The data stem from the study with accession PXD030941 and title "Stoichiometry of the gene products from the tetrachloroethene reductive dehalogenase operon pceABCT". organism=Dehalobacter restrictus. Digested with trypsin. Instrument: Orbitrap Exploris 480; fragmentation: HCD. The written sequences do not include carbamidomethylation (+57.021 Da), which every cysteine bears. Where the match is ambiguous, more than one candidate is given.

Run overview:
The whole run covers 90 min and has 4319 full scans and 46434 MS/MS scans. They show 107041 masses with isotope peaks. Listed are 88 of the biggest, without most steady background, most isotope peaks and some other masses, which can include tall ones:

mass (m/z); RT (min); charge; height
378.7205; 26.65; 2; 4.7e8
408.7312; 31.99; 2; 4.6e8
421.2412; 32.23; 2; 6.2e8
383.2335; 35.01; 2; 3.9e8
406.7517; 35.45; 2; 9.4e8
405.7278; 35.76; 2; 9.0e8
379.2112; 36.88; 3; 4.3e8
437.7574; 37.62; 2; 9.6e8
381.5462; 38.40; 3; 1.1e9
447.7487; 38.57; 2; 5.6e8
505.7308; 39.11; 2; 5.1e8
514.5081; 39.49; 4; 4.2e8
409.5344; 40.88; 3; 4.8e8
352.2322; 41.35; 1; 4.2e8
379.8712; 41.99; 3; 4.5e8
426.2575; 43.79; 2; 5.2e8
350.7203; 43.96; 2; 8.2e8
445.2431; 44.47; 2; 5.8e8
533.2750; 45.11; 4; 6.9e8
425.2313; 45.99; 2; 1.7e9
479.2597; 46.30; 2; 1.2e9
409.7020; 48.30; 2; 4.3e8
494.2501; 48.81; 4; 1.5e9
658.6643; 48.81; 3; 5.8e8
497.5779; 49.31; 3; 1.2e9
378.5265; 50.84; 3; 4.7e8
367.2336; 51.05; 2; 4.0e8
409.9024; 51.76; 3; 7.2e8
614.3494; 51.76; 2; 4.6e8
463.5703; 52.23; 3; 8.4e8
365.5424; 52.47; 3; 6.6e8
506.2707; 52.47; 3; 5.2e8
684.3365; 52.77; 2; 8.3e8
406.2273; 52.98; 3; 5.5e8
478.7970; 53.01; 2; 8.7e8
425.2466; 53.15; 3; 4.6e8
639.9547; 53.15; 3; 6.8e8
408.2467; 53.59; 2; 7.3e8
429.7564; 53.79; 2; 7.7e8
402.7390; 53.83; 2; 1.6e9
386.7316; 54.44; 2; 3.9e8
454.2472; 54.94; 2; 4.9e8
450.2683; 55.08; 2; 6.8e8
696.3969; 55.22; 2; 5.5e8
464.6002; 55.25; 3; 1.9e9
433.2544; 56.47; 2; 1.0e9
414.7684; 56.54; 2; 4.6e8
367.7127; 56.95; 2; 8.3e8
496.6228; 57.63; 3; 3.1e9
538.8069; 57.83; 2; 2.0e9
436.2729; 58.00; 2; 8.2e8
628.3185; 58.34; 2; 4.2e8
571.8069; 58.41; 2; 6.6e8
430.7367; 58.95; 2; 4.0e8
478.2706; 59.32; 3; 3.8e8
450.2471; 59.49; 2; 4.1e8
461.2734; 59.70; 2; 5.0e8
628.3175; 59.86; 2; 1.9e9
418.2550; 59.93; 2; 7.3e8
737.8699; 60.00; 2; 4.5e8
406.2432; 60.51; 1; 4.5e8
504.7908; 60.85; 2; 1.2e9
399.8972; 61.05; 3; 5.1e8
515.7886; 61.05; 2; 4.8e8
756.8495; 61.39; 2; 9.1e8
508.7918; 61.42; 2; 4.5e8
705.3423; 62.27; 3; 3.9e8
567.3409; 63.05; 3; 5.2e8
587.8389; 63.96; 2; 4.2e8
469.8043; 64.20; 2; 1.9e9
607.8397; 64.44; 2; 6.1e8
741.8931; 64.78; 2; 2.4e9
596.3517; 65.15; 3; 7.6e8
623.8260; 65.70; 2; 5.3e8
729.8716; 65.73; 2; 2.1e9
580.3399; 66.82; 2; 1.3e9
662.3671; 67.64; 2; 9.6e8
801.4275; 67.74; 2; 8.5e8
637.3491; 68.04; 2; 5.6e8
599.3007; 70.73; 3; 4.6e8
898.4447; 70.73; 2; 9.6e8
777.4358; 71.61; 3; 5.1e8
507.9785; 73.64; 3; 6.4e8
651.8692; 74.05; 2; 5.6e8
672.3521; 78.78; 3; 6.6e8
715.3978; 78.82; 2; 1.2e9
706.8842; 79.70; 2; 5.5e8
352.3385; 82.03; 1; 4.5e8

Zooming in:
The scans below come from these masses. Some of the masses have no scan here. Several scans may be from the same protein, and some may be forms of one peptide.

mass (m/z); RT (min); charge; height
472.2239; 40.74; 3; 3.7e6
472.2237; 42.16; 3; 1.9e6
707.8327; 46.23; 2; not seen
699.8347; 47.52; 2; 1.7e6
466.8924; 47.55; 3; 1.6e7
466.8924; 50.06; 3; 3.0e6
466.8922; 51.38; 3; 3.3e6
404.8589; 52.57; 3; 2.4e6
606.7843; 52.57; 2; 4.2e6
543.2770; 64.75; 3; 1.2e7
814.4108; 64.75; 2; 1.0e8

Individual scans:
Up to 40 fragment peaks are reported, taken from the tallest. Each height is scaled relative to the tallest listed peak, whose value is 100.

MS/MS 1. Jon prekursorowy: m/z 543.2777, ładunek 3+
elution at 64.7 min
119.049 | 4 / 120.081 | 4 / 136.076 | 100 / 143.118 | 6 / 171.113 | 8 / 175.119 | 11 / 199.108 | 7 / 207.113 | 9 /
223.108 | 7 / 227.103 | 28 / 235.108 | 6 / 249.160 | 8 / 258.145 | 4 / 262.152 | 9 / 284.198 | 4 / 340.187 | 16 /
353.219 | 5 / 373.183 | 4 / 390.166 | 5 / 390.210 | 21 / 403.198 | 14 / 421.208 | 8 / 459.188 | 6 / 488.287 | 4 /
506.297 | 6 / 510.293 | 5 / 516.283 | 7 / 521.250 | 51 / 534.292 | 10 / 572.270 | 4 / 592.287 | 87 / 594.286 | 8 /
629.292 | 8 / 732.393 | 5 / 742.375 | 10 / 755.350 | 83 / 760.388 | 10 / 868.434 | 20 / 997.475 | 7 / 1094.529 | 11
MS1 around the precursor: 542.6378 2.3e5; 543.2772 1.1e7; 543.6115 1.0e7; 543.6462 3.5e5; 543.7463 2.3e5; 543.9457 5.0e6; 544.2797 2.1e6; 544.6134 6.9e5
Match: LGISYPEIYAMQSR (prob. 99%)
Fragment annotation: 175.119 -> y1; 262.152 -> y2; 390.210 -> y3; 521.250 -> y4; 592.287 -> y5; 755.350 -> y6; 868.434 -> y7; 997.475 -> y8; 1094.529 -> y9; 171.113 -> b2; 284.198 -> b3; 534.292 -> b5; 760.388 -> b7; 373.183 -> y3-NH3; 353.219 -> b4-H2O; 516.283 -> b5-H2O; 742.375 -> b7-H2O; 143.118 -> a2; 506.297 -> a5; 732.393 -> a7; 199.108 -> PE-CO internal; 207.113 -> YA-CO internal; 227.103 -> PE internal; 235.108 -> YA internal; 258.145 -> GIS internal; 340.187 -> PEI internal; 390.166 -> YPE internal; 421.208 -> GISY internal; 136.076 -> imm(Y)

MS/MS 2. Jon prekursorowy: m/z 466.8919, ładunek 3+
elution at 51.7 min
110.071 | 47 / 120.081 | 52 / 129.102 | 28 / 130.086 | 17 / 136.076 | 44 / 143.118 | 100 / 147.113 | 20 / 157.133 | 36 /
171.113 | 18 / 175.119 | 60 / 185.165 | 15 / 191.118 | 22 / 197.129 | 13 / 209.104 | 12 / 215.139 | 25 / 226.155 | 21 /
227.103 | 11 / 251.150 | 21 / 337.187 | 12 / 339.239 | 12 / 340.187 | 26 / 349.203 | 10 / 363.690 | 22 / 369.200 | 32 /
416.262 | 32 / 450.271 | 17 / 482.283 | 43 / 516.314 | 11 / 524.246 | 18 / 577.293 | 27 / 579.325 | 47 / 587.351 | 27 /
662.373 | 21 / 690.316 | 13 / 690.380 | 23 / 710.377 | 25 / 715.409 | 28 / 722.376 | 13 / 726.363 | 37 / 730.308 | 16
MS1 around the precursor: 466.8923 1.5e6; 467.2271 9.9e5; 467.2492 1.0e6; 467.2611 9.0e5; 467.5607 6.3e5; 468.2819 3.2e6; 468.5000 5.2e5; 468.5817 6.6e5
Match: GLQEMNPM(ox)LGHR (prob. 80%) or GLQEM(ox)NPMLGHR (prob. 10%)
The doubt is over which residue is modified.
Fragment annotation (top candidate): 175.119 -> y1; 369.200 -> y3; 482.283 -> y4; 363.690 -> y6²⁺; 171.113 -> b2; 662.373 -> y6-CH4SO; 143.118 -> a2; 110.071 -> imm(H)

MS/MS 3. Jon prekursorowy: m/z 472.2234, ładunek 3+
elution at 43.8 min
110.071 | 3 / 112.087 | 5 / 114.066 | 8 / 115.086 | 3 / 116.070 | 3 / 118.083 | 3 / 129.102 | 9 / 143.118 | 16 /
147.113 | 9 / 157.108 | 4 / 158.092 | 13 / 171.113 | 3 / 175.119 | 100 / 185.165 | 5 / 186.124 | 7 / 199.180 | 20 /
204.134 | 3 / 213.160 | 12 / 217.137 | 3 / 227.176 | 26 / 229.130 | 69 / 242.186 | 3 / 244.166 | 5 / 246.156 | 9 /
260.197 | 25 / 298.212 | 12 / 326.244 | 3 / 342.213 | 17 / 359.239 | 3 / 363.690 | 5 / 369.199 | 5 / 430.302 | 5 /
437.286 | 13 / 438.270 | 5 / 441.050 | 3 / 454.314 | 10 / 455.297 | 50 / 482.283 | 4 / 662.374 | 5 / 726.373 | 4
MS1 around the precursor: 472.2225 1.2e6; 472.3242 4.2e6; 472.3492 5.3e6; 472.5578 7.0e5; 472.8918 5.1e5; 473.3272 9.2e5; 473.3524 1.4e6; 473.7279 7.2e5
Match: GLQEM(ox)NPM(ox)LGHR (prob. 90%)
Fragment annotation: 175.119 -> y1; 369.199 -> y3; 482.283 -> y4; 726.373 -> y6; 363.690 -> y6²⁺; 171.113 -> b2; 157.108 -> y1-H2O; 158.092 -> y1-NH3; 662.374 -> y6-CH4SO; 143.118 -> a2; 110.071 -> imm(H); 112.087 -> imm(R-NH3)

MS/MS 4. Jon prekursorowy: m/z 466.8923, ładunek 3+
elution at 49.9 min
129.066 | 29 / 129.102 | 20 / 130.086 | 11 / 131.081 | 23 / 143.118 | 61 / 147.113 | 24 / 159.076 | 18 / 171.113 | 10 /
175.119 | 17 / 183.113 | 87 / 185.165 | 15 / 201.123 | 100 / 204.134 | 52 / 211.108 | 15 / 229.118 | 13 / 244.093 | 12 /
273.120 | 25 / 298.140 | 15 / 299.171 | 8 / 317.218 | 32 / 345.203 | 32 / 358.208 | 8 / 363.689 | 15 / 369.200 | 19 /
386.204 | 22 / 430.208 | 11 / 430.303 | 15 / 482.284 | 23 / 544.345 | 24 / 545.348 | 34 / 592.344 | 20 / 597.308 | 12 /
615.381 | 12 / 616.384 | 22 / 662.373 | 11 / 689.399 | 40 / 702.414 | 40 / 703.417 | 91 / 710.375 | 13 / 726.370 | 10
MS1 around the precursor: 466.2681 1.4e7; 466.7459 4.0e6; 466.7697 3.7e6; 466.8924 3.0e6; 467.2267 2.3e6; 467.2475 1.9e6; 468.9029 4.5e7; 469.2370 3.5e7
Relative to scan 3, this peptide measures about 15.99 Da lighter. The peaks in common include scan 3's b2, y1, y3, y4, y6 and y6²⁺.
Match: GLQEMNPM(ox)LGHR (prob. 90%) or GLQEM(ox)NPMLGHR (prob. 10%)
The doubt is over which residue is modified.
Fragment annotation (top candidate): 175.119 -> y1; 369.200 -> y3; 482.284 -> y4; 726.370 -> y6; 363.689 -> y6²⁺; 171.113 -> b2; 299.171 -> b3; 662.373 -> y6-CH4SO; 143.118 -> a2

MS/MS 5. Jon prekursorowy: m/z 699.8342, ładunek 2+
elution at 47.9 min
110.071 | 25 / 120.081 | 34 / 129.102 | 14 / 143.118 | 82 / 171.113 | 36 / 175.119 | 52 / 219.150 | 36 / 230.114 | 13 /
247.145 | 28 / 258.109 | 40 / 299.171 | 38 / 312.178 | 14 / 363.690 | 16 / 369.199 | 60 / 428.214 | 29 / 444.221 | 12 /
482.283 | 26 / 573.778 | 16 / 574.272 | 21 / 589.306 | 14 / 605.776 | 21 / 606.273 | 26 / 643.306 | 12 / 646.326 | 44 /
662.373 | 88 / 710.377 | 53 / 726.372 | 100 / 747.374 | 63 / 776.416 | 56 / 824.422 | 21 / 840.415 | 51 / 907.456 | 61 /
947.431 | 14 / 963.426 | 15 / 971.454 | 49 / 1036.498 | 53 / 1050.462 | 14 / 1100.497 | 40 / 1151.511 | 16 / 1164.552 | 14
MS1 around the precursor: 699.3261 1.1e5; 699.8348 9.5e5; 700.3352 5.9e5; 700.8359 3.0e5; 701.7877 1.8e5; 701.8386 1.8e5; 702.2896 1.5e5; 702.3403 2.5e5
Same neutral mass as scan 4, in a different charge state, but 2 min earlier. Shared peaks include that scan's b2, b3, y1, y3, y4, y6 and y6²⁺.
Match: GLQEMNPM(ox)LGHR (prob. 95%) or GLQEM(ox)NPMLGHR (prob. 5%)
The doubt is over which residue is modified.
Fragment annotation (top candidate): 175.119 -> y1; 312.178 -> y2; 369.199 -> y3; 482.283 -> y4; 726.372 -> y6; 363.690 -> y6²⁺; 840.415 -> y7; 971.454 -> y8; 1100.497 -> y9; 171.113 -> b2; 299.171 -> b3; 428.214 -> b4; 662.373 -> y6-CH4SO; 776.416 -> y7-CH4SO; 907.456 -> y8-CH4SO; 1036.498 -> y9-CH4SO; 1164.552 -> y10-CH4SO; 605.776 -> y10-H2O²⁺; 606.273 -> y10-NH3²⁺; 143.118 -> a2; 230.114 -> QE-CO internal; 258.109 -> QE internal; 110.071 -> imm(H)

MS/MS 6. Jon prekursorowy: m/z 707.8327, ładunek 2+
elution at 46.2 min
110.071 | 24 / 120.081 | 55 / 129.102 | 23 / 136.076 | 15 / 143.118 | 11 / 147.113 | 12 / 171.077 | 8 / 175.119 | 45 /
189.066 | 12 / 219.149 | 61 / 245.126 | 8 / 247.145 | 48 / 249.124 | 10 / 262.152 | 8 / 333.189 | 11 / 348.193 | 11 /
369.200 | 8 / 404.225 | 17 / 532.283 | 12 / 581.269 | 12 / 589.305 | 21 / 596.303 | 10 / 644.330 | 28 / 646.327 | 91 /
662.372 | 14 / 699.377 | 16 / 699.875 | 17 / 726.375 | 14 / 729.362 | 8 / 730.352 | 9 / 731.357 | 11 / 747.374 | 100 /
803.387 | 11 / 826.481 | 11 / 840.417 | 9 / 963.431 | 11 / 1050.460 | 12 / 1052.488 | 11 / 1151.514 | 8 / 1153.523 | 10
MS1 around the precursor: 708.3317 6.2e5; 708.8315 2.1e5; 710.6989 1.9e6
Same neutral mass as scan 3, at another charge, but 2 min later. Recurring here: scan 3's y1, y3 and y6.
Match: GLQEM(ox)NPM(ox)LGHR (prob. 90%)
Fragment annotation: 175.119 -> y1; 369.200 -> y3; 726.375 -> y6; 840.417 -> y7; 662.372 -> y6-CH4SO; 1052.488 -> y9-CH4SO; 143.118 -> a2; 110.071 -> imm(H)

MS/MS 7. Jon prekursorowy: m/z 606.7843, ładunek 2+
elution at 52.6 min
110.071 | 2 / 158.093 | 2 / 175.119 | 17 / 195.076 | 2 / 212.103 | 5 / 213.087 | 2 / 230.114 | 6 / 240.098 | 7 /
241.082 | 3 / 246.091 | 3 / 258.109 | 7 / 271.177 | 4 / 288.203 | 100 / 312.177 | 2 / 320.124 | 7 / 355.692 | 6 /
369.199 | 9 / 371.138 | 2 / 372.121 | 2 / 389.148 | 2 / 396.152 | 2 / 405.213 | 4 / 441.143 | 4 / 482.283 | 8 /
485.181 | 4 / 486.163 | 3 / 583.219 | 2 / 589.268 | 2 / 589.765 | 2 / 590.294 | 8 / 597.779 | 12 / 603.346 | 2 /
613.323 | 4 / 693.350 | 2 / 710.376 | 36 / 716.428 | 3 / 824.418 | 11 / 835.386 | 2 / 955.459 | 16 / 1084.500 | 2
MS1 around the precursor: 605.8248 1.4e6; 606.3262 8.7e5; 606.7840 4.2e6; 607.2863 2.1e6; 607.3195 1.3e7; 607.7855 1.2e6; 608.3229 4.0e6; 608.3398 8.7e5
Relative to scan 5, the neutral mass is about 186.10 Da lighter. Recurring here: scan 5's y1, y2, y3 and y4.
Match: QEMNPMLGHR (prob. 99%)
Fragment annotation: 175.119 -> y1; 312.177 -> y2; 369.199 -> y3; 482.283 -> y4; 613.323 -> y5; 710.376 -> y6; 355.692 -> y6²⁺; 824.418 -> y7; 955.459 -> y8; 1084.500 -> y9; 258.109 -> b2; 389.148 -> b3; 158.093 -> y1-NH3; 693.350 -> y6-NH3; 240.098 -> b2-H2O; 241.082 -> b2-NH3; 371.138 -> b3-H2O; 372.121 -> b3-NH3; 485.181 -> b4-H2O; 486.163 -> b4-NH3; 583.219 -> b5-NH3; 230.114 -> a2; 597.779 -> p-H2O²⁺; 212.103 -> NP internal; 246.091 -> MN internal; 110.071 -> imm(H)

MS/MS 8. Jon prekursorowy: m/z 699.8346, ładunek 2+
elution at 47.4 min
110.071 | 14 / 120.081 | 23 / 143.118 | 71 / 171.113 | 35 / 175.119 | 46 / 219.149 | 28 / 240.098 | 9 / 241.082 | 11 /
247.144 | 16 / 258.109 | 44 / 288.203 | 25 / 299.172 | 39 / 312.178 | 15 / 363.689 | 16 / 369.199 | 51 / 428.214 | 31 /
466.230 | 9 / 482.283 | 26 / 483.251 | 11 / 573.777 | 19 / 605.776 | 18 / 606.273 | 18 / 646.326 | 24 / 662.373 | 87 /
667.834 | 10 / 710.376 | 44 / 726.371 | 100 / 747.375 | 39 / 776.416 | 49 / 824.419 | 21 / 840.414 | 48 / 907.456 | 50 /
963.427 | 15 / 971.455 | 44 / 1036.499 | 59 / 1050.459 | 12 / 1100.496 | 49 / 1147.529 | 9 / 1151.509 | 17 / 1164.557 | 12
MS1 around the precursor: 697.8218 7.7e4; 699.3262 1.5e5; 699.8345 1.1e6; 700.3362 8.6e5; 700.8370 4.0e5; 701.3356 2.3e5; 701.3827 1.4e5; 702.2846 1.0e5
The same neutral mass as scan 4, in a different charge state, but 2 min earlier. The peaks in common include scan 4's b2, b3, y1, y3, y4, y6 and y6²⁺.
Match: GLQEMNPM(ox)LGHR (prob. 90%) or GLQEM(ox)NPMLGHR (prob. 5%)
The doubt is over which residue is modified.
Fragment annotation (top candidate): 175.119 -> y1; 312.178 -> y2; 369.199 -> y3; 482.283 -> y4; 726.371 -> y6; 363.689 -> y6²⁺; 840.414 -> y7; 971.455 -> y8; 1100.496 -> y9; 171.113 -> b2; 299.172 -> b3; 428.214 -> b4; 662.373 -> y6-CH4SO; 776.416 -> y7-CH4SO; 907.456 -> y8-CH4SO; 1036.499 -> y9-CH4SO; 1164.557 -> y10-CH4SO; 605.776 -> y10-H2O²⁺; 606.273 -> y10-NH3²⁺; 143.118 -> a2; 667.834 -> p-CH4SO²⁺; 240.098 -> QE-H2O internal; 258.109 -> QE internal; 110.071 -> imm(H)

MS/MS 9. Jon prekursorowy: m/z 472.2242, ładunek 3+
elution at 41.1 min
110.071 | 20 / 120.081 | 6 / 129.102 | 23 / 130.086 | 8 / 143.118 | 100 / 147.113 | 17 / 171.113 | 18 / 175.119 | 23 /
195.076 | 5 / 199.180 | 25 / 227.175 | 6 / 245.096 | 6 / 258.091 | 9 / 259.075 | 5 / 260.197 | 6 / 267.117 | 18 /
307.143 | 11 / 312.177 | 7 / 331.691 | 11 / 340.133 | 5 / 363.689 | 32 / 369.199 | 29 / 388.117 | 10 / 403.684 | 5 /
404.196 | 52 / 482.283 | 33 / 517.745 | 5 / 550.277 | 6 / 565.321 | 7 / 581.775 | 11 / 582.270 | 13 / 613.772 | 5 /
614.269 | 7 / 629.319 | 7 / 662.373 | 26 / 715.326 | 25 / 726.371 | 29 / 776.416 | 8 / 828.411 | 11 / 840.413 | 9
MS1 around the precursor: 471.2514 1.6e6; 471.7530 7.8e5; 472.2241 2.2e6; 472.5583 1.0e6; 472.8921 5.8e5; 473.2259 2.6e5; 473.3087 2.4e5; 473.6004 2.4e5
The same neutral mass as scan 6, at another charge, but 5 min earlier. The peaks in common include scan 6's y1, y3, y6 and y7.
Match: GLQEM(ox)NPM(ox)LGHR (prob. 99%)
Fragment annotation: 175.119 -> y1; 312.177 -> y2; 369.199 -> y3; 482.283 -> y4; 629.319 -> y5; 726.371 -> y6; 363.689 -> y6²⁺; 840.413 -> y7; 171.113 -> b2; 565.321 -> y5-CH4SO; 662.373 -> y6-CH4SO; 331.691 -> y6-CH4SO²⁺; 776.416 -> y7-CH4SO; 613.772 -> y10-H2O²⁺; 614.269 -> y10-NH3²⁺; 143.118 -> a2; 245.096 -> PM(ox) internal; 110.071 -> imm(H)

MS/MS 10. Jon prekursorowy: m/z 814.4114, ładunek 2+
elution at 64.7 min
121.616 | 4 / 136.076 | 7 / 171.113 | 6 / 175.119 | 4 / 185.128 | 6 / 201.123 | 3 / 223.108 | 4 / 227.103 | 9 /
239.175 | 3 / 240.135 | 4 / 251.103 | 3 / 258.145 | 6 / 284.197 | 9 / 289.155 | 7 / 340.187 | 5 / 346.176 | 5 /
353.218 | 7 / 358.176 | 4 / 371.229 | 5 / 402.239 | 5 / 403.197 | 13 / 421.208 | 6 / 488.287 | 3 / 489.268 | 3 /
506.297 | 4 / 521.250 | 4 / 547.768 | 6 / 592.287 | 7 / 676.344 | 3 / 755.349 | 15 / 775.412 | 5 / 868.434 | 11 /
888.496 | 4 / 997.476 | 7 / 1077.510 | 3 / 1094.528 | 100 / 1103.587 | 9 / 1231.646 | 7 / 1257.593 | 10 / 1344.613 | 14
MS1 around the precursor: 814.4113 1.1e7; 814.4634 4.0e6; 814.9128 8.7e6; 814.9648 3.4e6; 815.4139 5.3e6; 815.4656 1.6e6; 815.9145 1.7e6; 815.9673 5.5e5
Same neutral mass as scan 1, at another charge and at about the same time. Shared peaks include scan 1's b3, y1, y4, y5, y6, y7, y8 and y9.
Match: LGISYPEIYAMQSR (prob. 99%)
Fragment annotation: 175.119 -> y1; 521.250 -> y4; 592.287 -> y5; 755.349 -> y6; 868.434 -> y7; 997.476 -> y8; 1094.528 -> y9; 547.768 -> y9²⁺; 1257.593 -> y10; 1344.613 -> y11; 171.113 -> b2; 284.197 -> b3; 371.229 -> b4; 1077.510 -> y9-NH3; 353.218 -> b4-H2O; 201.123 -> IS internal; 223.108 -> SY-CO internal; 227.103 -> PE internal; 240.135 -> GIS-H2O internal; 251.103 -> SY internal; 258.145 -> GIS internal; 340.187 -> PEI internal; 421.208 -> GISY internal; 136.076 -> imm(Y)
Further peaks fit a co-eluting peptide: LAVIQSQIVMEQIR, charge 2, m/z 814.46; its peaks: 185.128 -> b2; 676.344 -> y5; 775.412 -> y6; 888.496 -> y7; 1103.587 -> y9; 1231.646 -> y10

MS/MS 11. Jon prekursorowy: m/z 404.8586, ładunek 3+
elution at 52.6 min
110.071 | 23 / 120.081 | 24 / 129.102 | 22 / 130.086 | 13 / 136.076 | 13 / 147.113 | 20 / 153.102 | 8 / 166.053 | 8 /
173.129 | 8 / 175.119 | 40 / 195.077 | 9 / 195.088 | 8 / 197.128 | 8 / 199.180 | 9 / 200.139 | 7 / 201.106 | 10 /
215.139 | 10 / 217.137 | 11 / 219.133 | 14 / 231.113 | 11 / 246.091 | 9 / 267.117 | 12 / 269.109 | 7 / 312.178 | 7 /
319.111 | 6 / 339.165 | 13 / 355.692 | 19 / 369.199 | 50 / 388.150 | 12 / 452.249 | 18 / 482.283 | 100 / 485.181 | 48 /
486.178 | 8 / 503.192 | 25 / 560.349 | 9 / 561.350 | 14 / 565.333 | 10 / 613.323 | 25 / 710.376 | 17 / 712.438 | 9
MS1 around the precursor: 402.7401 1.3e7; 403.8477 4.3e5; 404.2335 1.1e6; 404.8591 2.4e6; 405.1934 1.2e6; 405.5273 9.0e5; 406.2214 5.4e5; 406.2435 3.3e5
Same neutral mass as scan 7, in a different charge state and at about the same time. Recurring here: scan 7's y1, y2, y3, y4, y5, y6 and y6²⁺.
Match: QEMNPMLGHR (prob. 99%)
Fragment annotation: 175.119 -> y1; 312.178 -> y2; 369.199 -> y3; 482.283 -> y4; 613.323 -> y5; 710.376 -> y6; 355.692 -> y6²⁺; 503.192 -> b4; 485.181 -> b4-H2O; 195.088 -> GH internal; 246.091 -> MN internal; 110.071 -> imm(H)

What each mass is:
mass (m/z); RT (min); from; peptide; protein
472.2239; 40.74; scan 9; GLQEM(ox)NPM(ox)LGHR; Pyruvate, phosphate dikinase (A0A857DGC1)
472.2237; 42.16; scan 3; GLQEM(ox)NPM(ox)LGHR; Pyruvate, phosphate dikinase (A0A857DGC1)
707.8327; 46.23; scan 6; GLQEM(ox)NPM(ox)LGHR; Pyruvate, phosphate dikinase (A0A857DGC1)
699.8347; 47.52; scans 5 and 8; GLQEMNPM(ox)LGHR (site uncertain); Pyruvate, phosphate dikinase (A0A857DGC1)
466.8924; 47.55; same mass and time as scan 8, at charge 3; GLQEMNPM(ox)LGHR (site uncertain); Pyruvate, phosphate dikinase (A0A857DGC1)
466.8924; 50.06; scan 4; GLQEMNPM(ox)LGHR (site uncertain); Pyruvate, phosphate dikinase (A0A857DGC1)
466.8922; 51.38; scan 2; GLQEMNPM(ox)LGHR (site uncertain); Pyruvate, phosphate dikinase (A0A857DGC1)
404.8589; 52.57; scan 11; QEMNPMLGHR; Pyruvate, phosphate dikinase (A0A857DGC1)
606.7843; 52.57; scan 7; QEMNPMLGHR; Pyruvate, phosphate dikinase (A0A857DGC1)
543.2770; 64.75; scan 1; LGISYPEIYAMQSR; Pyruvate, phosphate dikinase (A0A857DGC1)
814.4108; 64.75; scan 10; LGISYPEIYAMQSR; Pyruvate, phosphate dikinase (A0A857DGC1)

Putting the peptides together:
- Scans 1, 2, 3, 4, 5, 6, 7, 8, 9, 10 and 11: 3 peptides of Pyruvate, phosphate dikinase (GQ588_03370, A0A857DGC1). These scans cover residues 666-677 and 681-694 of its 887 residues.